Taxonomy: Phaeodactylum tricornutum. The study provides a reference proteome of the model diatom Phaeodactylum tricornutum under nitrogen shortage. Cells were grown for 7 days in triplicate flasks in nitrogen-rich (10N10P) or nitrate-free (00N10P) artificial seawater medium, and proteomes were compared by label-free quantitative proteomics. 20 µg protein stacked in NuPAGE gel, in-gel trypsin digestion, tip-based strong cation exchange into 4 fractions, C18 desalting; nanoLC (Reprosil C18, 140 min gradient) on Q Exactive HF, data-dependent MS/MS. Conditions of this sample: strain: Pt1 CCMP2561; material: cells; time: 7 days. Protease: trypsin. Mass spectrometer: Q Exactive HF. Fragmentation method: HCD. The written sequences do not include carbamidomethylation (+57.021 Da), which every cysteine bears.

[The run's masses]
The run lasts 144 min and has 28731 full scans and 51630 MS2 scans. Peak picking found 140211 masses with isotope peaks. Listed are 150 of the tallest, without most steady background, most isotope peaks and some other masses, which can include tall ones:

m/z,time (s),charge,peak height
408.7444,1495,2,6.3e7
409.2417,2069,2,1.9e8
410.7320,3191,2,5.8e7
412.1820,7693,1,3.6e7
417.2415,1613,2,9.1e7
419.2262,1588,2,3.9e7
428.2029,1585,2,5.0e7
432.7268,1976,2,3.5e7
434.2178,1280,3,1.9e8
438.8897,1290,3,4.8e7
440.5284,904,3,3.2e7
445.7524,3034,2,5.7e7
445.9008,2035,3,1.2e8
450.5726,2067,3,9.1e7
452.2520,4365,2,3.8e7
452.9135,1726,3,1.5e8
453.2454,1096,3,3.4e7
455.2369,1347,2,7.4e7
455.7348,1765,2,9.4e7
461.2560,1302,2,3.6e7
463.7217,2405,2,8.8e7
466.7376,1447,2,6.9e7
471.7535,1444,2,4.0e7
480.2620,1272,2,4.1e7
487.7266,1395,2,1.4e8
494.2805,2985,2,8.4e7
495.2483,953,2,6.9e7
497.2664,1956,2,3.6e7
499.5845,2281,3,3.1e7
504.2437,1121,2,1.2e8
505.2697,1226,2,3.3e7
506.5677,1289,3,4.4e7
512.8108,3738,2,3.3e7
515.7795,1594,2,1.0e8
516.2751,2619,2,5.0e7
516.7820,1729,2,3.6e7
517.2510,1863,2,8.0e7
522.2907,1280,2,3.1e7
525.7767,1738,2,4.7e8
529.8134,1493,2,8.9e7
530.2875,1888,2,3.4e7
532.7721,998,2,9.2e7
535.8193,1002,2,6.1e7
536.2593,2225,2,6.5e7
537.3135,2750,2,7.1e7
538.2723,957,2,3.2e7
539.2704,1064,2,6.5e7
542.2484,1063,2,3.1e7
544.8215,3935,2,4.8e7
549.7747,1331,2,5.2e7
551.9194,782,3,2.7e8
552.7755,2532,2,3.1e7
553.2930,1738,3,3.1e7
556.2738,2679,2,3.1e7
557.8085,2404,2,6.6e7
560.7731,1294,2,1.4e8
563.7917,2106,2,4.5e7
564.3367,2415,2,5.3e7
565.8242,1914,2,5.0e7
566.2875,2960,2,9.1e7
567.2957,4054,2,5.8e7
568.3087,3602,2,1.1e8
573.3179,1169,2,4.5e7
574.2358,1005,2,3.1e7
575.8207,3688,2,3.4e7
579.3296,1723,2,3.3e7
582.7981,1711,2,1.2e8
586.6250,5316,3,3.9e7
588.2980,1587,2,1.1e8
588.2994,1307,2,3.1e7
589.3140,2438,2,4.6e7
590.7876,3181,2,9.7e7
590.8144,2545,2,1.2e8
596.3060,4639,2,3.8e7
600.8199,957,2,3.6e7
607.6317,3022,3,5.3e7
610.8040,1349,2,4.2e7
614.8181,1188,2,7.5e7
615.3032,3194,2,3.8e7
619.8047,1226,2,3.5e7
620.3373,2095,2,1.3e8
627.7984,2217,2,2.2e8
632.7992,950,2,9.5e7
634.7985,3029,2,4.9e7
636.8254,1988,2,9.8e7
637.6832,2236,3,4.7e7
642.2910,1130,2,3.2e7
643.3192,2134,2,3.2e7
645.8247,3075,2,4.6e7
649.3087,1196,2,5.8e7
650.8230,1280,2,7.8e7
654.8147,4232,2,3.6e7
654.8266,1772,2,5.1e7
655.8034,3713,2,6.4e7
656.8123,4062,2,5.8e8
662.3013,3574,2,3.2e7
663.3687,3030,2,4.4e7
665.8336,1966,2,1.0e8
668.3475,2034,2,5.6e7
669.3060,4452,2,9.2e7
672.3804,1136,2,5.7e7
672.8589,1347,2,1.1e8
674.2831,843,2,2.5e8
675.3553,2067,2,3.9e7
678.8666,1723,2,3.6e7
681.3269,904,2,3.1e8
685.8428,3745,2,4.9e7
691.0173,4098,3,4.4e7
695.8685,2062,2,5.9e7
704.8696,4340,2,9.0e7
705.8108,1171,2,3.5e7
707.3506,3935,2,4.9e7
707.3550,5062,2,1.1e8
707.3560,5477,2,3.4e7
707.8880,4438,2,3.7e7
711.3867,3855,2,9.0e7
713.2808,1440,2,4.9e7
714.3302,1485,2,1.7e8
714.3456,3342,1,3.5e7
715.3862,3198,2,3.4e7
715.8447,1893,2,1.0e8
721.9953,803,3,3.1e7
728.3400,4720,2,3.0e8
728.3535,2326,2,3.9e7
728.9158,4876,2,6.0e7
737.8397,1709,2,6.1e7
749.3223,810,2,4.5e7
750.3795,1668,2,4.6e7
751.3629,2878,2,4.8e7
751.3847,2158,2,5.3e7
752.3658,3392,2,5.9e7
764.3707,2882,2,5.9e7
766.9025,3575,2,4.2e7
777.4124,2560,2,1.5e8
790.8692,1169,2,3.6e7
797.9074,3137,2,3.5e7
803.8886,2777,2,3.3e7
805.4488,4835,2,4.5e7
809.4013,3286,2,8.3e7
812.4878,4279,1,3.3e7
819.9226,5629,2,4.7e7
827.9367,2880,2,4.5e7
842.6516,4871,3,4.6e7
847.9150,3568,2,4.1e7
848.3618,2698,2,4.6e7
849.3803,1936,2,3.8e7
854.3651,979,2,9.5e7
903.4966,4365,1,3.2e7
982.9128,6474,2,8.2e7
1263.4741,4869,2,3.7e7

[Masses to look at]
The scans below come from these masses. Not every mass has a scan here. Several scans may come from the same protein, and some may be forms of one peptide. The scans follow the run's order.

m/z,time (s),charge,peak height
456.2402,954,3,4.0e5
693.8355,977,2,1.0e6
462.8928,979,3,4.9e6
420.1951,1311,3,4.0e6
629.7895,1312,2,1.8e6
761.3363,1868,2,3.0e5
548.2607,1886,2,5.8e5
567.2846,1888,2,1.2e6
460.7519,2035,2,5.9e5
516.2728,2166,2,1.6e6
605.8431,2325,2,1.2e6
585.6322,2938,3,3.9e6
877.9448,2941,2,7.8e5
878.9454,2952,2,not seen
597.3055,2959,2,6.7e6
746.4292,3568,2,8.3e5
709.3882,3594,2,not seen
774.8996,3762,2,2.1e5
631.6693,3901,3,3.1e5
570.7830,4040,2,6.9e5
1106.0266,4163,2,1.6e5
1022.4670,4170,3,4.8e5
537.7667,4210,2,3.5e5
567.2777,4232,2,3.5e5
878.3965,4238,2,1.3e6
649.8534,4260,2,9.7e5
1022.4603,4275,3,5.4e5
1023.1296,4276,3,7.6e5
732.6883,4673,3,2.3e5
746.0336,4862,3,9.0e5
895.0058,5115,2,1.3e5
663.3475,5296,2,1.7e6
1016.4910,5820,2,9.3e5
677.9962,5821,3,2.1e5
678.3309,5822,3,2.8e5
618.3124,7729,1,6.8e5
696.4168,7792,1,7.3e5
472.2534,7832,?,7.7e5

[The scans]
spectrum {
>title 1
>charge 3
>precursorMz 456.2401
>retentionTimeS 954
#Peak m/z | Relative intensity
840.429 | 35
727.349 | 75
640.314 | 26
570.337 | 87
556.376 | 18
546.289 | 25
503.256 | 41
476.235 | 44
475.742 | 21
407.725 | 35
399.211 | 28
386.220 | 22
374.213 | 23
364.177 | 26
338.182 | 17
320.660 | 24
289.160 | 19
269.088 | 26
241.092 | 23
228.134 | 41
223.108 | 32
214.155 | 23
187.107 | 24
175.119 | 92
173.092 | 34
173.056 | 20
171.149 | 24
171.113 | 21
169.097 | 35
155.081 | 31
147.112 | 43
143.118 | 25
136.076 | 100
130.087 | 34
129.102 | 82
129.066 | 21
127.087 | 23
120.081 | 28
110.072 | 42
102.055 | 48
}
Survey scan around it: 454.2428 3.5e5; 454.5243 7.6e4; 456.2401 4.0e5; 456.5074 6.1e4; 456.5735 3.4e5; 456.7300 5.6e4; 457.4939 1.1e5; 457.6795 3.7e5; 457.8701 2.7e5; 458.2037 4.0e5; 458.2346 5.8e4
Interpretation: EAVVQISHEQAR
Estimated probability: 99%
Protein: AAA+ ATPase domain-containing protein (PHATRDRAFT_9005, B7FQL3)
Peak labels: a1 (102.055), imm H (110.072), a2 (173.092), y1 (175.119), y5^2 (320.660), int(ISH) (338.182), y6^2 (364.177), y3 (374.213), y8-H2O^2 (475.742), y8-NH3^2 (476.235), y4 (503.256), y5 (640.314), y6 (727.349), y7 (840.429)

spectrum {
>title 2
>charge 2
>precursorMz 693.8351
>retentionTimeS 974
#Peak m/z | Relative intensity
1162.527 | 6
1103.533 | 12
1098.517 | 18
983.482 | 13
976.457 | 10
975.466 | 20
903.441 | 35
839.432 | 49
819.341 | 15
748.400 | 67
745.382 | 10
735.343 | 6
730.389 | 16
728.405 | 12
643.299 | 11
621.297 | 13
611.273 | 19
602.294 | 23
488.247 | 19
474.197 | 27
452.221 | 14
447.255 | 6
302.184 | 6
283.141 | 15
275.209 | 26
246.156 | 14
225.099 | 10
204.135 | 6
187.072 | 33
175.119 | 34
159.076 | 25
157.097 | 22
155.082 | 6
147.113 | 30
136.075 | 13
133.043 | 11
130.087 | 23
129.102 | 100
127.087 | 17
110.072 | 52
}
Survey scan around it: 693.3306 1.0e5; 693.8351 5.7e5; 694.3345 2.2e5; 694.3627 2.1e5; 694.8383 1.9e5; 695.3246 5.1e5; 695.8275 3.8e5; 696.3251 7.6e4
Interpretation: DALDSHPGFGDKK
Estimated probability: 90%
Protein: Delta-aminolevulinic acid dehydratase (PHATRDRAFT_50723, B7FSN7)
Peak labels: imm H (110.072), y1-H2O (129.102), y1-NH3 (130.087), y1 (147.113), a2 (159.076), b2 (187.072), y2 (275.209), y4 (447.255), int(PGFGD) (474.197), int(PGFGDK) (602.294), y7-H2O (730.389), y7 (748.400)

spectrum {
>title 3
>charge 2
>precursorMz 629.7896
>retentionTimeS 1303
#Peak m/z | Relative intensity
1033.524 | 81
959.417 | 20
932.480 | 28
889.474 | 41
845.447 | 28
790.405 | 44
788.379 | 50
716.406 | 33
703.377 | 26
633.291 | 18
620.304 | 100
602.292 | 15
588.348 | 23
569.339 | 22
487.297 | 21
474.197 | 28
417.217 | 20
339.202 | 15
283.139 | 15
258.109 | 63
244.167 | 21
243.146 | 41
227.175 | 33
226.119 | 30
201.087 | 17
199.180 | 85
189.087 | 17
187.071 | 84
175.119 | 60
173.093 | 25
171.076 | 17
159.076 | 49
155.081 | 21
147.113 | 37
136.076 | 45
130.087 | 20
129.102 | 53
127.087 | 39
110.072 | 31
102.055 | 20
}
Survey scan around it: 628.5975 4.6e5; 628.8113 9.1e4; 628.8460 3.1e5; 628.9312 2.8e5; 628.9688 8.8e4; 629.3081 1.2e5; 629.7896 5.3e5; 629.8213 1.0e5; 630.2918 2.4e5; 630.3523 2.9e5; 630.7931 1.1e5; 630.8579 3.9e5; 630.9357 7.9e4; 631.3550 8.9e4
Compared with scan 2, the neutral mass is about 128.09 Da lighter. Shared peaks include scan 2's b2 and y1. Shifted by that mass: that scan's y7 to 620.304 (y6 here).
Interpretation: DALDSHPGFGDK
Estimated probability: 90%
Protein: Delta-aminolevulinic acid dehydratase (PHATRDRAFT_50723, B7FSN7)
Peak labels: imm H (110.072), y1-H2O (129.102), y1-NH3 (130.087), y1 (147.113), a2 (159.076), b2 (187.071), int(PGFGD) (474.197), y6-H2O (602.292), y6 (620.304), y9 (959.417)
Probable co-eluting peptide: LITSEQTAAVAR [z=2] - y1 (175.119), b2 (227.175), y5 (487.297), y6 (588.348), y7 (716.406), y8 (845.447), y9 (932.480), y10 (1033.524)

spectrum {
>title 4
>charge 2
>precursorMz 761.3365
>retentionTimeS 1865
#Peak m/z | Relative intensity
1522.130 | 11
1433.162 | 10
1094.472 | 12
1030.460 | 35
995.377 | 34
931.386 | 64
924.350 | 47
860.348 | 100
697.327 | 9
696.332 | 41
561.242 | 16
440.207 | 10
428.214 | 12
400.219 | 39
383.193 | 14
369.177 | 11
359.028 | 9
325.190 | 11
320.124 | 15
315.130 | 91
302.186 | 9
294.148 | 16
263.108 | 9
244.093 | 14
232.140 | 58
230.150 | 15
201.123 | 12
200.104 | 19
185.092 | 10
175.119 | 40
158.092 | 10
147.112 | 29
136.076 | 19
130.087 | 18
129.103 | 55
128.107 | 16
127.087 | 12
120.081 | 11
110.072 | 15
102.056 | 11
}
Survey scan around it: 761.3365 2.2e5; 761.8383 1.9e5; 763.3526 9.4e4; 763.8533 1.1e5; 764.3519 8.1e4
Interpretation: AGADIVAPSDM(+15.99)MDGR
Estimated probability: 55%
Runners-up: AGADIVAPSDMM(+15.99)DGR (prob. 45%)
Protein: Delta-aminolevulinic acid dehydratase (PHATRDRAFT_50723, B7FSN7)
Peak labels (first sequence): y1-NH3 (158.092), y1 (175.119), b3 (200.104), y2 (232.140), int(GAD) (244.093), b4 (315.130), a5 (400.219), b5 (428.214), y5-CH4SO (561.242), y8 (924.350), y9 (995.377), y10-CH4SO (1030.460), y10 (1094.472)

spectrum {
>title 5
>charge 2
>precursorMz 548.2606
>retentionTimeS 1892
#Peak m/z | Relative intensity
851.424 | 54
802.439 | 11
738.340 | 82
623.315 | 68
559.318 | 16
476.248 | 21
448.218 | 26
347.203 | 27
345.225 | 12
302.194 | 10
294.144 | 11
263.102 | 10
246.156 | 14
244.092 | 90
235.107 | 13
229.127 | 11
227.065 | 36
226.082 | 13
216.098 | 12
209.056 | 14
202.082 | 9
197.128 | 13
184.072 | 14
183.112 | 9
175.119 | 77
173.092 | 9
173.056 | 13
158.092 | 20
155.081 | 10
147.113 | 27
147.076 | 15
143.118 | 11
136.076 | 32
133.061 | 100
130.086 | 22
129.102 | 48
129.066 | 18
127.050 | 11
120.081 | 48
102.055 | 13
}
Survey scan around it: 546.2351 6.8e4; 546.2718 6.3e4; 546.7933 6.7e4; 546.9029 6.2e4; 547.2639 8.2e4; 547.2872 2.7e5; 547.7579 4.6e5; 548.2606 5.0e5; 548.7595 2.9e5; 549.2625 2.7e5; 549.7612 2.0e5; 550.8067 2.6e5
Interpretation: DQIDFETAR via the M+1 peak
Estimated probability: 99%
Protein: PITH domain-containing protein (PTTT1_LOCUS18487, A0A8J9X374)
Peak labels: imm E (102.055), imm F (120.081), int(TA-H2O) (155.081), y1-NH3 (158.092), int(TA) (173.092), y1 (175.119), a2 (216.098), b2-H2O (226.082), b2-NH3 (227.065), y2-NH3 (229.127), int(DF-CO) (235.107), b2 (244.092), y2 (246.156), int(DF) (263.102), y3 (347.203), y4 (476.248), y5 (623.315), y6 (738.340), y7 (851.424)

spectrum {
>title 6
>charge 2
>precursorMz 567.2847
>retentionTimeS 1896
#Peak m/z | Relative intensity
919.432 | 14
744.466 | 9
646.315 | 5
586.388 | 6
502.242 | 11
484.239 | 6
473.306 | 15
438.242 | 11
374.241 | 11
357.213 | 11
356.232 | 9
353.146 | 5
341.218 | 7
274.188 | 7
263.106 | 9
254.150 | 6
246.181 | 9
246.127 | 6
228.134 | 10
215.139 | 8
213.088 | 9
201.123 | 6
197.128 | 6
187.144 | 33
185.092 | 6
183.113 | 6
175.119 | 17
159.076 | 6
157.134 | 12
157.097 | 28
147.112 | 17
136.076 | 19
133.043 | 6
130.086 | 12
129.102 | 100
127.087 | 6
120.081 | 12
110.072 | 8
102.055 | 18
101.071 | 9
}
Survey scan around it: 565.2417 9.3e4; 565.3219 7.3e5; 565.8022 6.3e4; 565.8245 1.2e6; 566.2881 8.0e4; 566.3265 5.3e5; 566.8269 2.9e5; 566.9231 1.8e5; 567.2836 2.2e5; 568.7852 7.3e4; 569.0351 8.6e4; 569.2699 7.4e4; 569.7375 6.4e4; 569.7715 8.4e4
Interpretation: TICLNEEVR
Estimated probability: 99%
Protein: PITH domain-containing protein (PTTT1_LOCUS18487, A0A8J9X374)
Peak labels: imm E (102.055), imm C(cam) (133.043), y1 (175.119), a2 (187.144), b2-H2O (197.128), b2 (215.139), y2 (274.188), y5 (646.315), y7 (919.432)
Probable co-eluting peptide: GVETGTLVQVK [z=2] - y1 (147.112), b2 (157.097), y2 (246.181), y3 (374.241), y4 (473.306), y5 (586.388), y7 (744.466)

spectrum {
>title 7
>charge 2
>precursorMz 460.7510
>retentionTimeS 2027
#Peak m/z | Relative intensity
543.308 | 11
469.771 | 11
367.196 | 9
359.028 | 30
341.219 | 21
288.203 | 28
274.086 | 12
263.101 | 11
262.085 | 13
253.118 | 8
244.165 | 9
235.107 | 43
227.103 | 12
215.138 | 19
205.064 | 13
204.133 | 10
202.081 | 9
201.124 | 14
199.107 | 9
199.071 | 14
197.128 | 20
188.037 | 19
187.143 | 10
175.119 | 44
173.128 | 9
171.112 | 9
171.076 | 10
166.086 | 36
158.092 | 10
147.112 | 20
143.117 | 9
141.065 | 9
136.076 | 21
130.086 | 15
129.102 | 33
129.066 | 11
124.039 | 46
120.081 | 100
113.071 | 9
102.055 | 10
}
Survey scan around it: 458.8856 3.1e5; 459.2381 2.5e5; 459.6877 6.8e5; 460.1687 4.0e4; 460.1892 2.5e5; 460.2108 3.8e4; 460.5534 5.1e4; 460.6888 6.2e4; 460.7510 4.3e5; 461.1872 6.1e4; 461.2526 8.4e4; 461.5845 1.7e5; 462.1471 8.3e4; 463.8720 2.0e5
Interpretation: none found

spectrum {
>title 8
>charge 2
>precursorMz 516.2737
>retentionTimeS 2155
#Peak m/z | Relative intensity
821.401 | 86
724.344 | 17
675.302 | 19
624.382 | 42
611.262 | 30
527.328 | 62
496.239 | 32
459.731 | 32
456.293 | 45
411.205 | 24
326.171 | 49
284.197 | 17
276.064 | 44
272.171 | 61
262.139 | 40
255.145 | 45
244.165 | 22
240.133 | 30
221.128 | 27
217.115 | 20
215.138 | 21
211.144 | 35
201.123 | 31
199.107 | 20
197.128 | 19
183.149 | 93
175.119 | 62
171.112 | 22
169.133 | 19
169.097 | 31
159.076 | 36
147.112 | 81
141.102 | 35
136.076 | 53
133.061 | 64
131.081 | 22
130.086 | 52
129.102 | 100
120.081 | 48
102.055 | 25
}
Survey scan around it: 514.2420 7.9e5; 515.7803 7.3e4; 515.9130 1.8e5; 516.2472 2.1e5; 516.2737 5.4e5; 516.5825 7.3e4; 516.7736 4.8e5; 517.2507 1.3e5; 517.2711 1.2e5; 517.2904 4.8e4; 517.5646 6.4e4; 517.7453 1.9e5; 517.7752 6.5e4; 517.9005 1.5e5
Interpretation: LPPIDYADK
Estimated probability: 99%
Protein: Thylakoid lumenal 17.4 kDa protein, chloroplastic (PHATRDRAFT_55176, B7GDP8)
Peak labels: y1-H2O (129.102), y1-NH3 (130.086), imm Y (136.076), y1 (147.112), a2 (183.149), b2 (211.144), y2 (262.139), int(PID) (326.171), y7^2 (411.205), y8^2 (459.731), y4 (496.239), y5 (611.262), y6 (724.344), y7 (821.401)

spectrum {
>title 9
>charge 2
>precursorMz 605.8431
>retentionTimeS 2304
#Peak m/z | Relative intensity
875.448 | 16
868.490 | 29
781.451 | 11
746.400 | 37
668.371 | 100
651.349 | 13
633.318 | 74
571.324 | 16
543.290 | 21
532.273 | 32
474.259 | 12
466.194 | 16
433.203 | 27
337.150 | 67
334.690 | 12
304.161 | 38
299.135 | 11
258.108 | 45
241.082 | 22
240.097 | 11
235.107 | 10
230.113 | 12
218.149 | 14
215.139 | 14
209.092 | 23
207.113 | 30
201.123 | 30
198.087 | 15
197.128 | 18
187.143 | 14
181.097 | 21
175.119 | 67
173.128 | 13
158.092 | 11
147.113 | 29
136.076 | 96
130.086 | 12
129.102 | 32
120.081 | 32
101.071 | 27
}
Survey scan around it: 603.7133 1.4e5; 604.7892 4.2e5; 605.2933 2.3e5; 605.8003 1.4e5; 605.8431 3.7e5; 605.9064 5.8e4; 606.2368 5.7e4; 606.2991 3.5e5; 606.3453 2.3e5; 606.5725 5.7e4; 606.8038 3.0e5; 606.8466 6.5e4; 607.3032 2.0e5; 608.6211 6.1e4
Interpretation: LTQSLPPGLER
Estimated probability: 99%
Protein: 60S ribosomal protein L38 (PTTT1_LOCUS52155, A0A8J9T735)
Peak labels: imm Q (101.071), y1-NH3 (158.092), y1 (175.119), a2 (187.143), b2-H2O (197.128), b2 (215.139), y2 (304.161), y6^2 (334.690), y5 (571.324), y6-NH3 (651.349), y6 (668.371), y7 (781.451), y8 (868.490)

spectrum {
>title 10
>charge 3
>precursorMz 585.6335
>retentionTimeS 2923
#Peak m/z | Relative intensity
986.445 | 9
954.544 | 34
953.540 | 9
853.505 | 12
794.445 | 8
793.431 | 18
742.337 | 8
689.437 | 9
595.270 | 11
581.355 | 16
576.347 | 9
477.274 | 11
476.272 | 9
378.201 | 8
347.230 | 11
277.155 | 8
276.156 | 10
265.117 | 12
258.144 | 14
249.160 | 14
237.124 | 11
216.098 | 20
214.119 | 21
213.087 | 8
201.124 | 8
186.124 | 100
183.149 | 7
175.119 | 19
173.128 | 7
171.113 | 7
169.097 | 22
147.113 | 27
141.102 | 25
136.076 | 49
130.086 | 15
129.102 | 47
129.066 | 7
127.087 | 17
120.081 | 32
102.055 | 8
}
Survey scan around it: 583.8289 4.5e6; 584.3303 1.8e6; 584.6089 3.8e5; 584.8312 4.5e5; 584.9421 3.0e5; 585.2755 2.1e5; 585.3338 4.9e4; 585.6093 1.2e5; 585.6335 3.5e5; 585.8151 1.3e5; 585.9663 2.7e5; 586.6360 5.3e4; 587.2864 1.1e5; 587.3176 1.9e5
Interpretation: TNLGVEAYNPDGIVHR
Estimated probability: 90%
Protein: Delta-aminolevulinic acid dehydratase (PHATRDRAFT_50723, B7FSN7)
Peak labels: imm E (102.055), imm Y (136.076), y1 (175.119), b2 (216.098), y5 (581.355), y7 (793.431)

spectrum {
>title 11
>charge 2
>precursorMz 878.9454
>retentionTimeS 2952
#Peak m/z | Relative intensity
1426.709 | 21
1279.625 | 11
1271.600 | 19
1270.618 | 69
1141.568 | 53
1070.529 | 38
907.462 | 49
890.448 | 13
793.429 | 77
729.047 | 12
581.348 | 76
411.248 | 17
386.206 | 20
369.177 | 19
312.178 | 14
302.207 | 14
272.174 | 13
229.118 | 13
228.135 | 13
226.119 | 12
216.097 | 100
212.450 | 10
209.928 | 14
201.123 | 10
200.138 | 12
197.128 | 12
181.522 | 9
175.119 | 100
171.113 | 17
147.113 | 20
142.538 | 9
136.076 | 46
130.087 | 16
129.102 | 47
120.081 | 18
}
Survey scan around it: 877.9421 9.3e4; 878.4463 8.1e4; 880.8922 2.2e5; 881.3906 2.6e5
Interpretation: TNLGVEAYNPDGIVHR via the M+2 peak
Estimated probability: 99%
Protein: Delta-aminolevulinic acid dehydratase (PHATRDRAFT_50723, B7FSN7)
Peak labels: imm Y (136.076), int(LG) (171.113), y1 (175.119), int(NL-CO) (200.138), int(VE-CO) (201.123), b2 (216.097), int(NL) (228.135), int(VE) (229.118), y2 (312.178), b4-NH3 (369.177), b4 (386.206), y3 (411.248), y5 (581.348), y7 (793.429), y8-NH3 (890.448), y8 (907.462), y9 (1070.529), y10 (1141.568), y11 (1270.618), y13 (1426.709)

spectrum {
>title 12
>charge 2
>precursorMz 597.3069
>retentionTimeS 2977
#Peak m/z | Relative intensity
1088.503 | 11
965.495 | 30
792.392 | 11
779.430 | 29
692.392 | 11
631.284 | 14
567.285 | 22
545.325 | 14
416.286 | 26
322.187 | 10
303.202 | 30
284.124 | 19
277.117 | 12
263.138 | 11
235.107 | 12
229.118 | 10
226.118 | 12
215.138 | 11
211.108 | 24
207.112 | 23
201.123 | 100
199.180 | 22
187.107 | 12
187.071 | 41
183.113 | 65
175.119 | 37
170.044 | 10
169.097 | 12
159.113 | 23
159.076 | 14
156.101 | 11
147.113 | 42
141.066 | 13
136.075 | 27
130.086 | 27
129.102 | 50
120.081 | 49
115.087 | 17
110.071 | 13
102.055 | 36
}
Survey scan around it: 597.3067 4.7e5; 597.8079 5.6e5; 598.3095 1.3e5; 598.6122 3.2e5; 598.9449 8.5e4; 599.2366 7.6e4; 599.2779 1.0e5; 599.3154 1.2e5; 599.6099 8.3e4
Interpretation: EVGESFELGVK
Estimated probability: 99%
Protein: Delta-aminolevulinic acid dehydratase (PHATRDRAFT_50723, B7FSN7)
Peak labels: a1 (102.055), imm F (120.081), y1-H2O (129.102), y1-NH3 (130.086), y1 (147.113), int(GE-CO) (159.076), int(GE) (187.071), a2 (201.123), int(SF-CO) (207.112), b2-H2O (211.108), b2 (229.118), int(SF) (235.107), int(FE) (277.117), y3 (303.202), y4 (416.286), y5 (545.325), y6 (692.392), y7 (779.430), y9 (965.495)

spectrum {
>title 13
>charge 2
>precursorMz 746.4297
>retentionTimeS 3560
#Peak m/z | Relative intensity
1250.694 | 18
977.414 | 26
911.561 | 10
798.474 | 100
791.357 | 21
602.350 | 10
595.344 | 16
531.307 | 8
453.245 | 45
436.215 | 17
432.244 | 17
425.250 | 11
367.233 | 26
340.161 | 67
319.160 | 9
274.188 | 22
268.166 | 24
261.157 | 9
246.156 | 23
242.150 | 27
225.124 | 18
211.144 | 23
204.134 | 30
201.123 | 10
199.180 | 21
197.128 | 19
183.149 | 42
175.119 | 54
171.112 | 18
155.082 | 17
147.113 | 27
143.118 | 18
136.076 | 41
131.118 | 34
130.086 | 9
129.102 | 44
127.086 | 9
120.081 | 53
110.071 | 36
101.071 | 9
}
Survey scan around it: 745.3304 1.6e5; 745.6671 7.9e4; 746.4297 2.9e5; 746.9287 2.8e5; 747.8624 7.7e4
Interpretation: IQPGGQIPVAVIDGK
Estimated probability: 99%
Protein: Glutathione S-transferase (PTTT1_LOCUS6685, A0A8J9X3F9)
Peak labels: imm Q (101.071), y1-H2O (129.102), y1-NH3 (130.086), y1 (147.113), y2 (204.134), b2-NH3 (225.124), b2 (242.150), int(PVA) (268.166), y3 (319.160), int(QPGG) (340.161), int(PVAV) (367.233), a5 (425.250), y4 (432.244), b5-NH3 (436.215), b5 (453.245), y5 (531.307), int(PVAVID) (595.344), y6 (602.350), y8 (798.474), y9 (911.561)

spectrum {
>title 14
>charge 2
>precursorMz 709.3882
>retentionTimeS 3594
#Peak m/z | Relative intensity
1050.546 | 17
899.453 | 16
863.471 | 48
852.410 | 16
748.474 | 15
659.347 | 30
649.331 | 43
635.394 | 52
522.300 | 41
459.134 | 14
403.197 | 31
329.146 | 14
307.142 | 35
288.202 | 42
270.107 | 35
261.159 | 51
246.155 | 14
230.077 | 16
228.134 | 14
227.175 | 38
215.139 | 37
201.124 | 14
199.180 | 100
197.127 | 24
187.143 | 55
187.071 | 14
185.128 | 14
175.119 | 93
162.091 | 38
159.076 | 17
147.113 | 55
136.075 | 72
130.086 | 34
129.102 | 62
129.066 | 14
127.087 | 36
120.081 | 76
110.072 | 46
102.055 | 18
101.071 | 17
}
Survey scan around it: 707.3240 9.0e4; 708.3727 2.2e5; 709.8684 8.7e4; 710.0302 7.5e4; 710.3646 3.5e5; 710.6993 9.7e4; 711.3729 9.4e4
Interpretation: ILNDVTITQLCK
Estimated probability: 90%
Protein: Delta-aminolevulinic acid dehydratase (PHATRDRAFT_50723, B7FSN7)
Peak labels: imm Q (101.071), y1-H2O (129.102), y1-NH3 (130.086), y1 (147.113), a2 (199.180), b2 (227.175), y2 (307.142), int(NDV) (329.146), y3-NH3 (403.197), y5 (649.331), y7 (863.471)

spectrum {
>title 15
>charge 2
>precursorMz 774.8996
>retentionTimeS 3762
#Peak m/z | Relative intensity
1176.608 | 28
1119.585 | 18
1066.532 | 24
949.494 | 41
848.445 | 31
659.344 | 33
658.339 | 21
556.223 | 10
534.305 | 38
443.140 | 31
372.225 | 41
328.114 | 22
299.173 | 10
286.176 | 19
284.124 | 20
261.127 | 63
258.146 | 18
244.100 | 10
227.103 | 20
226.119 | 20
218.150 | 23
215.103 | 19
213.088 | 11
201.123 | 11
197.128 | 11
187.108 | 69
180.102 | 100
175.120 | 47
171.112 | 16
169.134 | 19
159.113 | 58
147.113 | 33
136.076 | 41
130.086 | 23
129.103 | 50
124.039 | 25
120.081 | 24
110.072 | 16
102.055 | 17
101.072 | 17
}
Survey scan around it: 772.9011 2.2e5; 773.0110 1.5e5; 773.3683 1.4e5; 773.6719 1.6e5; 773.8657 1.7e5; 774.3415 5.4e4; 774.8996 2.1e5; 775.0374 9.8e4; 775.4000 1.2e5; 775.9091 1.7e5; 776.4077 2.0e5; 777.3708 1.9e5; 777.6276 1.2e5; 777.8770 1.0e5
Interpretation: VDSAGGLTWQPVYR
Estimated probability: 90%
Protein: C2 domain-containing protein (PHATRDRAFT_8678, B7FQ42)
Peak labels: imm Q (101.072), imm Y (136.076), y1 (175.120), a2 (187.108), b2 (215.103), b3-H2O (284.124), int(AGGL) (299.173), y4 (534.305), y12-NH3^2 (659.344), y6 (848.445), y7 (949.494), y9 (1119.585), y10 (1176.608)

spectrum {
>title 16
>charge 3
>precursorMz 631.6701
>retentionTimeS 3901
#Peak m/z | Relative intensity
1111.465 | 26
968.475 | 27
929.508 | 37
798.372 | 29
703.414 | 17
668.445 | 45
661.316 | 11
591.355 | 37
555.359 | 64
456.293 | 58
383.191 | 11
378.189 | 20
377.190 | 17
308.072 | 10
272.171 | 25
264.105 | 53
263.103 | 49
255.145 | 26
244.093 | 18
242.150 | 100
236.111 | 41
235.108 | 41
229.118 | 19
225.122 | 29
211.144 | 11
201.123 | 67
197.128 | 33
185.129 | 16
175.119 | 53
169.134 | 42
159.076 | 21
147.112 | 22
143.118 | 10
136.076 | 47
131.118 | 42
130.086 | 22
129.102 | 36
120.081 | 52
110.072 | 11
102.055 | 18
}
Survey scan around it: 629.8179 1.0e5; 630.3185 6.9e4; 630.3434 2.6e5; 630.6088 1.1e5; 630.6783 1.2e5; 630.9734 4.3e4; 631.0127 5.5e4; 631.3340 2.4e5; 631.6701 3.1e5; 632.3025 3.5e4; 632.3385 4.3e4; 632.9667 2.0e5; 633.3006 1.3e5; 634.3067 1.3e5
Interpretation: LGSHTGGQEDELLVALPR via the M+1 peak
Estimated probability: 90%
Protein: EF-hand domain-containing protein (PHATRDRAFT_47436, B7G3D3)
Peak labels: imm E (102.055), imm H (110.072), a2 (143.118), y1 (175.119), y2-NH3 (255.145), y2 (272.171), b4-H2O (377.190), y4 (456.293), y5 (555.359), y6 (668.445), b11 (1111.465)

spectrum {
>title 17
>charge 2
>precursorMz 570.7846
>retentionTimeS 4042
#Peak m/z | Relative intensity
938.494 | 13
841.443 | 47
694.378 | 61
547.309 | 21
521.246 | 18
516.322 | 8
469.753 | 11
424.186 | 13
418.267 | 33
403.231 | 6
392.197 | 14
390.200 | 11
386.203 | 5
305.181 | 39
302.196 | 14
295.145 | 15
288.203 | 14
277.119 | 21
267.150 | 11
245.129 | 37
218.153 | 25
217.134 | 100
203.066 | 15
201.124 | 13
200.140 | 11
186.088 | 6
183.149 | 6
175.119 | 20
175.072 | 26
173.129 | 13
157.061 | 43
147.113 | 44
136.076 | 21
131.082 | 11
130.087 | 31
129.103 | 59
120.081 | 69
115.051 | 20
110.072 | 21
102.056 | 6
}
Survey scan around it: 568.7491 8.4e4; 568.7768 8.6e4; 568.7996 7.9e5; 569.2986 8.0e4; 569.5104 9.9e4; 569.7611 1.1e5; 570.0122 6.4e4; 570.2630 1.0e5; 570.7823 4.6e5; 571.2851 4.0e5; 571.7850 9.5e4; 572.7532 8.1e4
Interpretation: SDPFFELSAK
Estimated probability: 99%
Protein: C2 domain-containing protein (PHATRDRAFT_8678, B7FQ42)
Peak labels: imm E (102.056), imm F (120.081), y1-H2O (129.103), y1-NH3 (130.087), y1 (147.113), a2 (175.072), y2-H2O (200.140), y2-NH3 (201.124), b2 (203.066), int(PF-CO) (217.134), y2 (218.153), int(PF) (245.129), int(FF-CO) (267.150), int(FE) (277.119), int(FF) (295.145), y3 (305.181), int(FEL) (390.200), int(PFF) (392.197), y4 (418.267), int(FFE) (424.186), y8^2 (469.753), y5 (547.309), y6 (694.378), y7 (841.443), y8 (938.494)

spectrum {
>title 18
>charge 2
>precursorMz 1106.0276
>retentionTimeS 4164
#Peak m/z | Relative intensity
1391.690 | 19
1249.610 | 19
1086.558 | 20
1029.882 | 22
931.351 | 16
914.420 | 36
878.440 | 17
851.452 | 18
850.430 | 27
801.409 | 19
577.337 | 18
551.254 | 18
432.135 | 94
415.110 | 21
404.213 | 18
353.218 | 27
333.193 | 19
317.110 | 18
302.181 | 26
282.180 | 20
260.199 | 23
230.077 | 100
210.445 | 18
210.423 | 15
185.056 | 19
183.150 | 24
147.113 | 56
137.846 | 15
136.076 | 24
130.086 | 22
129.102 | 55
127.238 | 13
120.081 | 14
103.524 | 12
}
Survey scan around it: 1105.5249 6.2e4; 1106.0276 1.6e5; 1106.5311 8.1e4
Interpretation: DNSDLPIAAYHVSGEYAM(+15.99)IK via the M+1 peak
Estimated probability: 80%
Protein: Delta-aminolevulinic acid dehydratase (PHATRDRAFT_50723, B7FSN7), if the peptide is right
Peak labels: y1-H2O (129.102), y1-NH3 (130.086), imm Y (136.076), y1 (147.113), b2 (230.077), y2 (260.199), int(PIA) (282.180), b3 (317.110), int(PIAA) (353.218), b4-NH3 (415.110), b4 (432.135), y5-CH4SO (577.337), y8-CH4SO (850.430), y8 (914.420), y10-CH4SO (1086.558), y13-CH4SO (1391.690)

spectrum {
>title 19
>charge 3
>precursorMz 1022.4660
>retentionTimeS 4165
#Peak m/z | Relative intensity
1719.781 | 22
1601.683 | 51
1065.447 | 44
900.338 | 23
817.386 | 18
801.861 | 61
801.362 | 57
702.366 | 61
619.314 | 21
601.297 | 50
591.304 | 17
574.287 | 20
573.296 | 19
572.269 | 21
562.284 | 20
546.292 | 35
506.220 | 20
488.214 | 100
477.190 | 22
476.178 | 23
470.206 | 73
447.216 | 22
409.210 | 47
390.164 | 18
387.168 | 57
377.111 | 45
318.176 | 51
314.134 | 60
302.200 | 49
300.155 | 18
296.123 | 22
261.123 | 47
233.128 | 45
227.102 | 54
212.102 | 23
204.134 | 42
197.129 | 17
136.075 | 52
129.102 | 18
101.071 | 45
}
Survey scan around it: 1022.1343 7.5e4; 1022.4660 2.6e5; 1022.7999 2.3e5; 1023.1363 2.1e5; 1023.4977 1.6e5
Interpretation: YPESIVCTDVALDPYSDQGHDGVVENGK via the M+1 peak
Estimated probability: 90%
Protein: Delta-aminolevulinic acid dehydratase (PHATRDRAFT_50723, B7FSN7)
Peak labels: imm Q (101.071), y1-H2O (129.102), imm Y (136.075), y2 (204.134), a2 (233.128), b2 (261.123), int(PES-H2O) (296.123), int(ALD) (300.155), int(PES) (314.134), y3 (318.176), int(CTD) (377.111), b3 (390.164), y8^2 (409.210), y4 (447.216), int(VCTD) (476.178), b4 (477.190), y5 (546.292), b5-H2O (572.269), y7 (702.366), y15^2 (801.362), y15^2 13C (801.861), b9 (1065.447)

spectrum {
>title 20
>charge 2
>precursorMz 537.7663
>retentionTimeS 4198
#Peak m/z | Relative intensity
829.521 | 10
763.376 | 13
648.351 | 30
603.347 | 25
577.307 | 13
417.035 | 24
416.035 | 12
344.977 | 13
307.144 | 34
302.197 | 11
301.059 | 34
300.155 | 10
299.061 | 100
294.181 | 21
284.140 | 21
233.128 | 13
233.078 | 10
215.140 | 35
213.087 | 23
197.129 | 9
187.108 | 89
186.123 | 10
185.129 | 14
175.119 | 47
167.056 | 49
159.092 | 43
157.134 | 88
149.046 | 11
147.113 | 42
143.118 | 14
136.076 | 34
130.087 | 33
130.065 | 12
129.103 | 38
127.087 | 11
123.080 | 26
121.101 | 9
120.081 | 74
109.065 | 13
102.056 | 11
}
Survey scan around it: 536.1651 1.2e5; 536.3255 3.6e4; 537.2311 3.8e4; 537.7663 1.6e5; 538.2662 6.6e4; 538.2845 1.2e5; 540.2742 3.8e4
Interpretation: DVPDAPWFK
Estimated probability: 90%
Protein: EF-hand domain-containing protein (PHATRDRAFT_47436, B7G3D3)
Peak labels: imm F (120.081), y1-H2O (129.103), y1-NH3 (130.087), y1 (147.113), imm W (159.092), a2 (187.108), y2 (294.181), y5 (648.351), y6 (763.376)

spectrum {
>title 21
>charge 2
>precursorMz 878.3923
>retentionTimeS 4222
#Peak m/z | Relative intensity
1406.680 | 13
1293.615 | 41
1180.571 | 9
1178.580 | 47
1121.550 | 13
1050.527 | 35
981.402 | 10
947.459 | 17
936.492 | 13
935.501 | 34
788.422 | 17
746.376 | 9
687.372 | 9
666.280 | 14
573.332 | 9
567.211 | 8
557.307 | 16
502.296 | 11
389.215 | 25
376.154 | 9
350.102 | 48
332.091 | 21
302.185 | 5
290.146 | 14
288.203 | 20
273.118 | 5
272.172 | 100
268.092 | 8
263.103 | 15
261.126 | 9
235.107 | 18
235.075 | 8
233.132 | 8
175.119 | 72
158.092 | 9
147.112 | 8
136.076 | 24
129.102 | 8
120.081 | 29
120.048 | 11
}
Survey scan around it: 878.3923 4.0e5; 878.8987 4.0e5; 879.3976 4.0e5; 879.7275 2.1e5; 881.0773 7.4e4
Interpretation: DSM(+15.99)LDGADFTNAIVDR
Estimated probability: 99%
Protein: Thylakoid lumenal 17.4 kDa protein, chloroplastic (PHATRDRAFT_55176, B7GDP8)
Peak labels: imm F (120.081), y1-NH3 (158.092), y1 (175.119), int(M(+15.99)L-CO) (233.132), int(SM(+15.99)) (235.075), int(DF-CO) (235.107), int(M(+15.99)L) (261.126), int(DF) (263.103), y2-NH3 (273.118), y2 (290.146), b3-H2O (332.091), b3 (350.102), int(M(+15.99)LD) (376.154), y3 (389.215), y4 (502.296), y5 (573.332), y6 (687.372), y7 (788.422), y8 (935.501), y9 (1050.527), y10 (1121.550), y11 (1178.580), y12 (1293.615), y13 (1406.680)

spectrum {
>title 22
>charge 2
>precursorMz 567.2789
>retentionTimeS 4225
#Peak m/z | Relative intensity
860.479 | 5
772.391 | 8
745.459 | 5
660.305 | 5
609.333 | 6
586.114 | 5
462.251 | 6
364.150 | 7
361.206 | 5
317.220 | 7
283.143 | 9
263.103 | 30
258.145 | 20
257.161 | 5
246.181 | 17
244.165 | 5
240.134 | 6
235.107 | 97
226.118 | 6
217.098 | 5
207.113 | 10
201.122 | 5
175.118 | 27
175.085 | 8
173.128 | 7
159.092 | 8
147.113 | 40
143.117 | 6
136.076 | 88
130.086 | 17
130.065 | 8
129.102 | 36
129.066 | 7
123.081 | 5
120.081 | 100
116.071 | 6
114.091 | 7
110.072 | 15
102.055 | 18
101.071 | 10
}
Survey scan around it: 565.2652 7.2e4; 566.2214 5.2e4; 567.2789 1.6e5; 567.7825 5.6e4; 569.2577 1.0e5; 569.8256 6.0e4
Interpretation: DFVYFTDVK
Estimated probability: 99%
Protein: GUN4-like domain-containing protein (PTTT1_LOCUS35405, A0A8J9TSA2)
Peak labels: imm F (120.081), y1-H2O (129.102), y1-NH3 (130.086), imm Y (136.076), y1 (147.113), a2 (235.107), y2 (246.181), b2 (263.103), y3 (361.206), int(FTD) (364.150), y4 (462.251), y5 (609.333), y6 (772.391)

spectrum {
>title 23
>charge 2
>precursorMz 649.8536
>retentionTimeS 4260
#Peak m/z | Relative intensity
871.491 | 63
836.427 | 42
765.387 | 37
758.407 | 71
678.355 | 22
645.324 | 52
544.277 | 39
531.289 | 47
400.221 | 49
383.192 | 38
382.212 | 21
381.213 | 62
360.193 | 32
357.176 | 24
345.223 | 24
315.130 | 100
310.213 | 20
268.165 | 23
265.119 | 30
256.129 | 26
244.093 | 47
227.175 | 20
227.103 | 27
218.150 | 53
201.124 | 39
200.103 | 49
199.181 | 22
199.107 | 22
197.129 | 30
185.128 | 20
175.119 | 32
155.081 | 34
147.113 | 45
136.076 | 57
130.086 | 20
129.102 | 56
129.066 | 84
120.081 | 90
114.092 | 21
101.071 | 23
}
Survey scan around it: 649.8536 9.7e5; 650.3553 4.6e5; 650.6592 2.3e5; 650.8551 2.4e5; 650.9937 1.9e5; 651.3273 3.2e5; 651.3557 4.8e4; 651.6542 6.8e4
Interpretation: AGADIILTYYAK
Estimated probability: 99%
Protein: Delta-aminolevulinic acid dehydratase (PHATRDRAFT_50723, B7FSN7)
Peak labels: a2 (101.071), b2 (129.066), y1-H2O (129.102), y1-NH3 (130.086), imm Y (136.076), y1 (147.113), int(II-CO) (199.181), b3 (200.103), y2-NH3 (201.124), y2 (218.150), int(II) (227.175), int(GAD) (244.093), int(TY) (265.119), b4 (315.130), int(GADI) (357.176), y3 (381.213), y4 (544.277), y5 (645.324), y6 (758.407), y7 (871.491)

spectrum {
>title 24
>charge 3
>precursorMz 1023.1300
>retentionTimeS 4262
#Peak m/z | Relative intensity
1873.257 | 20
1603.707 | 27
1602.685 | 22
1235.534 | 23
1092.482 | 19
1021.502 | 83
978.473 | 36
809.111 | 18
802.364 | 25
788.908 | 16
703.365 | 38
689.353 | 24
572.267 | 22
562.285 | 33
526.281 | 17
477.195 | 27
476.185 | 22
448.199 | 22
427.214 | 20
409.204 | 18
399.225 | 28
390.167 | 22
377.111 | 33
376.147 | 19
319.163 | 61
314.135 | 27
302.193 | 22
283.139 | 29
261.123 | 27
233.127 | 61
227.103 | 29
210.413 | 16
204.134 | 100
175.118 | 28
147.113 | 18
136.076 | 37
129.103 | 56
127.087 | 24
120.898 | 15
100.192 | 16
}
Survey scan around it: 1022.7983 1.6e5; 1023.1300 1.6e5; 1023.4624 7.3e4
Interpretation: YPESIVCTDVALDPYSDQGHDGVVEN(+0.98)GK via the M+2 peak
Estimated probability: 80%
Protein: Delta-aminolevulinic acid dehydratase (PHATRDRAFT_50723, B7FSN7), if the peptide is right
Peak labels: y1-H2O (129.103), imm Y (136.076), y1 (147.113), y2 (204.134), int(PE) (227.103), a2 (233.127), b2 (261.123), int(PES) (314.135), y3 (319.163), int(CTD) (377.111), b3 (390.167), int(DVAL) (399.225), y4 (448.199), int(VCTD) (476.185), b4 (477.195), b5-H2O (572.267), b6 (689.353), y7 (703.365), y15 (1602.685)

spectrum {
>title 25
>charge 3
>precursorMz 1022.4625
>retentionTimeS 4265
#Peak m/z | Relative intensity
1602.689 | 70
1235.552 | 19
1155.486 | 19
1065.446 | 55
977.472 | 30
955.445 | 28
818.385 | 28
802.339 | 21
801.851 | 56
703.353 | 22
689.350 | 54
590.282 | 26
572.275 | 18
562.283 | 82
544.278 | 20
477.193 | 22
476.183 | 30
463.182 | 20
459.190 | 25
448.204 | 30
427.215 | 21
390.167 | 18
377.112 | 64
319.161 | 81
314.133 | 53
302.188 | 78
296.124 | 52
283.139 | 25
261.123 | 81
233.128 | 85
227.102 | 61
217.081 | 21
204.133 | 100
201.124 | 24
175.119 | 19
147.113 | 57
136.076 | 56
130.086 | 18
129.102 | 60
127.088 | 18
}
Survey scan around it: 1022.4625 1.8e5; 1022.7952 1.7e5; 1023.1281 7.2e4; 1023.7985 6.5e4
Interpretation: YPESIVCTDVALDPYSDQGHDGVVEN(+0.98)GK
Estimated probability: 98%
Protein: Delta-aminolevulinic acid dehydratase (PHATRDRAFT_50723, B7FSN7)
Peak labels: y1-H2O (129.102), y1-NH3 (130.086), imm Y (136.076), y1 (147.113), int(SI) (201.124), y2 (204.133), int(ES) (217.081), int(PE) (227.102), a2 (233.128), b2 (261.123), int(PES-H2O) (296.124), int(PES) (314.133), y3 (319.161), int(CTD) (377.112), b3 (390.167), int(PESI) (427.215), y4 (448.204), b4-H2O (459.190), int(DPYS) (463.182), int(VCTD) (476.183), b4 (477.193), a5 (562.283), b5-H2O (572.275), b5 (590.282), b6 (689.350), y7 (703.353), y15^2 (801.851), y8 (818.385), y9 (955.445), b9 (1065.446), b11 (1235.552), y15 (1602.689)

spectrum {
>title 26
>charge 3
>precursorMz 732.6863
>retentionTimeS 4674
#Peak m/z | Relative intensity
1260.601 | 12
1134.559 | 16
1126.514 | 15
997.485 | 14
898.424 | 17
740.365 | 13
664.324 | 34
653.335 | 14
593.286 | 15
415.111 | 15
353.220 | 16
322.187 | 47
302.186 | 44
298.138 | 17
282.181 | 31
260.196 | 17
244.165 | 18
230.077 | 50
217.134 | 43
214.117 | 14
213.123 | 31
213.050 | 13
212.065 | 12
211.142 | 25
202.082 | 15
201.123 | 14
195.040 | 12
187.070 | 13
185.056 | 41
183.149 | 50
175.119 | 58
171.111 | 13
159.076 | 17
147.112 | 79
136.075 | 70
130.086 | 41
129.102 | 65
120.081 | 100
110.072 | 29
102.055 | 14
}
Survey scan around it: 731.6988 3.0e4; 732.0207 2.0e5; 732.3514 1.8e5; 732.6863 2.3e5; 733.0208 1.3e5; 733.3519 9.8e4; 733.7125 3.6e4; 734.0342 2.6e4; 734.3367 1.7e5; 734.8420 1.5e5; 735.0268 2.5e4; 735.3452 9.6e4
Interpretation: DNSDLPIAAYHVSGEYAMIK via the M+2 peak
Estimated probability: 90%
Protein: Delta-aminolevulinic acid dehydratase (PHATRDRAFT_50723, B7FSN7)
Peak labels: imm E (102.055), imm H (110.072), y1-H2O (129.102), y1-NH3 (130.086), imm Y (136.075), y1 (147.112), a2 (202.082), b2-H2O (212.065), b2-NH3 (213.050), b2 (230.077), y2 (260.196), int(PIA) (282.181), int(PIAA) (353.220), b4-NH3 (415.111), int(PIAAYH) (653.335), y8 (898.424), y10 (1134.559)

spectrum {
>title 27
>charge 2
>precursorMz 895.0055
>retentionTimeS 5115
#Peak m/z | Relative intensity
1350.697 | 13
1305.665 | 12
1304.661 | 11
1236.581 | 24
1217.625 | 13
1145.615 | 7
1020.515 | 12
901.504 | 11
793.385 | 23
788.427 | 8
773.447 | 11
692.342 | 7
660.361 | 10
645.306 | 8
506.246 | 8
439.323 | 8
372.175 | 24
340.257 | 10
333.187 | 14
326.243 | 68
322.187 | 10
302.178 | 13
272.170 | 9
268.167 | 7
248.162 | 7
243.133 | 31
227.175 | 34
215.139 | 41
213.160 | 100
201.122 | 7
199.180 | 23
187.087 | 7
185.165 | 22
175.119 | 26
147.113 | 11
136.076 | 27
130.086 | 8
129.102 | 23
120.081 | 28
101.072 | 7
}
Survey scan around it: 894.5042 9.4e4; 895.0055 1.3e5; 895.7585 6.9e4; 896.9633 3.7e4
Interpretation: VLLILTDGAVTSVEETK via the M+1 peak
Estimated probability: 99%
Protein: C2 domain-containing protein (PHATRDRAFT_8678, B7FQ42)
Peak labels: y1-H2O (129.102), y1-NH3 (130.086), y1 (147.113), a2 (185.165), int(LL-CO) (199.180), int(VT) (201.122), b2 (213.160), int(LT) (215.139), int(LL) (227.175), y2 (248.162), b3 (326.243), int(LLI) (340.257), b4 (439.323), y4 (506.246), y6 (692.342), y15^2 (788.427), y7 (793.385), y10 (1020.515), y12 (1236.581)

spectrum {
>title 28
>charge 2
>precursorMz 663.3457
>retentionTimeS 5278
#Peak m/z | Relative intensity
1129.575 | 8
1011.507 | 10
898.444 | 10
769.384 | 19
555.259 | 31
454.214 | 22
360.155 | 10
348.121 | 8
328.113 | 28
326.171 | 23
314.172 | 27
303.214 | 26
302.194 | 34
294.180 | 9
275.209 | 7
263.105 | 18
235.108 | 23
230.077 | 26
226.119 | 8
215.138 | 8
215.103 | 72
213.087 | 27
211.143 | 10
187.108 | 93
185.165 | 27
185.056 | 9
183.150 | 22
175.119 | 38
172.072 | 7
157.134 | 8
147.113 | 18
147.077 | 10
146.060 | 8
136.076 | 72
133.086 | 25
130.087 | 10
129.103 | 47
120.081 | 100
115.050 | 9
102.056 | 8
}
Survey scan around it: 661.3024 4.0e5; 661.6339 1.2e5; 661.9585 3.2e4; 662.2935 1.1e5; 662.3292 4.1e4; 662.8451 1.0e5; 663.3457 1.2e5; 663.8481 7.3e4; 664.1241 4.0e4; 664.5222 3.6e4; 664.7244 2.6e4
Interpretation: DVVLETLTCFK via the M+1 peak
Estimated probability: 99%
Protein: Delta-aminolevulinic acid dehydratase (PHATRDRAFT_50723, B7FSN7)
Peak labels: imm E (102.056), imm F (120.081), y1-H2O (129.103), y1-NH3 (130.087), y1 (147.113), a2 (187.108), b2 (215.103), int(TL) (215.138), y2 (294.180), b3 (314.172), y3 (454.214), y4 (555.259), y6 (769.384), y7 (898.444), y8 (1011.507)

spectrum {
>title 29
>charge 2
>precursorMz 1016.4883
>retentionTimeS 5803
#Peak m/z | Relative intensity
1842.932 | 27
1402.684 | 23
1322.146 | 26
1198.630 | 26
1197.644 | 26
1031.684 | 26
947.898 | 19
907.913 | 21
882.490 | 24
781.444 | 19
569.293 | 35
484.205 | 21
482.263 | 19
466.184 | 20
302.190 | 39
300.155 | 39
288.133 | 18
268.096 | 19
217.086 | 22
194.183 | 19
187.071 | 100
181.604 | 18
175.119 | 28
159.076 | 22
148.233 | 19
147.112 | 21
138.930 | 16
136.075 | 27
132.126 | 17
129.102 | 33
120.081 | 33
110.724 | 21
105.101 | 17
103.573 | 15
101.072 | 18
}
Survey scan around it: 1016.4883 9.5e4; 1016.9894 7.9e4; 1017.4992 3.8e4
Interpretation: DALDSEGFTDVSILSYTAK
Estimated probability: 90%
Protein: Delta-aminolevulinic acid dehydratase (PHATRDRAFT_50723, B7FSN7)
Peak labels: imm F (120.081), y1-H2O (129.102), imm Y (136.075), y1 (147.112), a2 (159.076), b2 (187.071), b3 (300.155), y4 (482.263), b5-H2O (484.205), y5 (569.293), y8 (882.490), y11 (1197.644)

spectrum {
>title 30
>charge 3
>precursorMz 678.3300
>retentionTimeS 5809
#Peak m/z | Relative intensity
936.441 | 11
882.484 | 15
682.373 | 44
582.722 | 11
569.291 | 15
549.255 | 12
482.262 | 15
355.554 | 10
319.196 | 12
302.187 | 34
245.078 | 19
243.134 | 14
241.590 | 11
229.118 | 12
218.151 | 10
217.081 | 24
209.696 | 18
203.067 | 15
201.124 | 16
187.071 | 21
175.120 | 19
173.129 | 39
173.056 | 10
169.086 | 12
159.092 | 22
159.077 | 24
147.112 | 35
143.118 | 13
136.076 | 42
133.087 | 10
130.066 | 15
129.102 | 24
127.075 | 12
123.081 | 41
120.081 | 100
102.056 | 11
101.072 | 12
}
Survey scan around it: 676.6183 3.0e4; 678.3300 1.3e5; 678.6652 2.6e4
Interpretation: DALDSEGFTDVSILSYTAK via the M+1 peak
Estimated probability: 90%
Protein: Delta-aminolevulinic acid dehydratase (PHATRDRAFT_50723, B7FSN7)
Peak labels: imm E (102.056), imm F (120.081), y1-H2O (129.102), imm Y (136.076), y1 (147.112), a2 (159.077), b2 (187.071), y2-NH3 (201.124), int(DS) (203.067), int(SE) (217.081), y2 (218.151), int(LD) (229.118), y3 (319.196), y4 (482.262), y5 (569.291), y6 (682.373), y8 (882.484)

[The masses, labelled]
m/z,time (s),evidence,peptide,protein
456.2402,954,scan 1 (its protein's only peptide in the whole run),EAVVQISHEQAR,AAA+ ATPase domain-containing protein (B7FQL3) (rests on one peptide)
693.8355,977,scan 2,DALDSHPGFGDKK,Delta-aminolevulinic acid dehydratase (B7FSN7)
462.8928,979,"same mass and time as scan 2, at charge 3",DALDSHPGFGDKK,Delta-aminolevulinic acid dehydratase (B7FSN7)
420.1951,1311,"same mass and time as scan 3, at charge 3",DALDSHPGFGDK,Delta-aminolevulinic acid dehydratase (B7FSN7)
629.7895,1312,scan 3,DALDSHPGFGDK,Delta-aminolevulinic acid dehydratase (B7FSN7)
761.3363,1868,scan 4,AGADIVAPSDM(+15.99)MDGR (site uncertain),Delta-aminolevulinic acid dehydratase (B7FSN7)
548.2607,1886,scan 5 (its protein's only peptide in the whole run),DQIDFETAR via the M+1 peak,PITH domain-containing protein (A0A8J9X374) (rests on one peptide)
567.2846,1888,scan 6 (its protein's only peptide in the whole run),TICLNEEVR,PITH domain-containing protein (A0A8J9X374) (rests on one peptide)
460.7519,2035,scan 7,unlabelled,-
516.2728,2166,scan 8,LPPIDYADK,"Thylakoid lumenal 17.4 kDa protein, chloroplastic (B7GDP8)"
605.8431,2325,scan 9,LTQSLPPGLER,60S ribosomal protein L38 (A0A8J9T735)
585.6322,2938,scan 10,TNLGVEAYNPDGIVHR,Delta-aminolevulinic acid dehydratase (B7FSN7)
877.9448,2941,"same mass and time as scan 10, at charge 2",TNLGVEAYNPDGIVHR,Delta-aminolevulinic acid dehydratase (B7FSN7)
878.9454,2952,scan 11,TNLGVEAYNPDGIVHR via the M+2 peak,Delta-aminolevulinic acid dehydratase (B7FSN7)
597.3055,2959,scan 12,EVGESFELGVK,Delta-aminolevulinic acid dehydratase (B7FSN7)
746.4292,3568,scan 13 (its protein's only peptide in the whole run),IQPGGQIPVAVIDGK,Glutathione S-transferase (A0A8J9X3F9) (rests on one peptide)
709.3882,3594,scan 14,ILNDVTITQLCK,Delta-aminolevulinic acid dehydratase (B7FSN7)
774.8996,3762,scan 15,VDSAGGLTWQPVYR,C2 domain-containing protein (B7FQ42)
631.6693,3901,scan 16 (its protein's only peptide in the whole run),LGSHTGGQEDELLVALPR via the M+1 peak,EF-hand domain-containing protein (B7G3D3) (rests on one peptide)
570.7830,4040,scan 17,SDPFFELSAK,C2 domain-containing protein (B7FQ42)
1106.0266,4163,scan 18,DNSDLPIAAYHVSGEYAM(+15.99)IK via the M+1 peak (uncertain),"Delta-aminolevulinic acid dehydratase (B7FSN7), if the peptide is right"
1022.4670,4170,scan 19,YPESIVCTDVALDPYSDQGHDGVVENGK via the M+1 peak,Delta-aminolevulinic acid dehydratase (B7FSN7)
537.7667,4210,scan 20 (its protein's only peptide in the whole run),DVPDAPWFK,EF-hand domain-containing protein (B7G3D3) (rests on one peptide)
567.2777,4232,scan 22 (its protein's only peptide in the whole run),DFVYFTDVK,GUN4-like domain-containing protein (A0A8J9TSA2) (rests on one peptide)
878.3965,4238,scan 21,DSM(+15.99)LDGADFTNAIVDR,"Thylakoid lumenal 17.4 kDa protein, chloroplastic (B7GDP8)"
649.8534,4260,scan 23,AGADIILTYYAK,Delta-aminolevulinic acid dehydratase (B7FSN7)
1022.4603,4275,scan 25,YPESIVCTDVALDPYSDQGHDGVVEN(+0.98)GK,Delta-aminolevulinic acid dehydratase (B7FSN7)
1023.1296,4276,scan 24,YPESIVCTDVALDPYSDQGHDGVVEN(+0.98)GK via the M+2 peak (uncertain),"Delta-aminolevulinic acid dehydratase (B7FSN7), if the peptide is right"
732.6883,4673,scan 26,DNSDLPIAAYHVSGEYAMIK via the M+2 peak,Delta-aminolevulinic acid dehydratase (B7FSN7)
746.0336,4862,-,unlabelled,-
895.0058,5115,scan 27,VLLILTDGAVTSVEETK via the M+1 peak,C2 domain-containing protein (B7FQ42)
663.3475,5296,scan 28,DVVLETLTCFK via the M+1 peak,Delta-aminolevulinic acid dehydratase (B7FSN7)
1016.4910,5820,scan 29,DALDSEGFTDVSILSYTAK,Delta-aminolevulinic acid dehydratase (B7FSN7)
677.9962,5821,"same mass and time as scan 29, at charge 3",DALDSEGFTDVSILSYTAK,Delta-aminolevulinic acid dehydratase (B7FSN7)
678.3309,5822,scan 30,DALDSEGFTDVSILSYTAK via the M+1 peak,Delta-aminolevulinic acid dehydratase (B7FSN7)
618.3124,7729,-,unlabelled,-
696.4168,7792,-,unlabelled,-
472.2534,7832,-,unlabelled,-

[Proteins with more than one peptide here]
- Scans 2, 3, 4, 10, 11, 12, 14, 19, 23, 25, 26, 28, 29 and 30: 11 peptides of Delta-aminolevulinic acid dehydratase (PHATRDRAFT_50723, B7FSN7). These scans cover residues 137-147, 161-176, 185-224, 232-246, 252-270, 281-293, 337-356, 368-378 and 380-391 of its 403 residues. Scans 18 and 24 may belong here too.
- Scans 5 and 6: 2 peptides of PITH domain-containing protein (PTTT1_LOCUS18487, A0A8J9X374). These scans cover residues 32-40 and 108-116 of its 213 residues.
- Scans 8 and 21: 2 peptides of Thylakoid lumenal 17.4 kDa protein, chloroplastic (PHATRDRAFT_55176, B7GDP8). These scans cover residues 77-85 and 150-165 of its 235 residues.
- Scans 15, 17 and 27: 3 peptides of C2 domain-containing protein (PHATRDRAFT_8678, B7FQ42). These scans cover residues 102-125 and 349-365 of its 438 residues.
- Scans 16 and 20: 2 peptides of EF-hand domain-containing protein (PHATRDRAFT_47436, B7G3D3). These scans cover residues 118-126 and 429-446 of its 573 residues.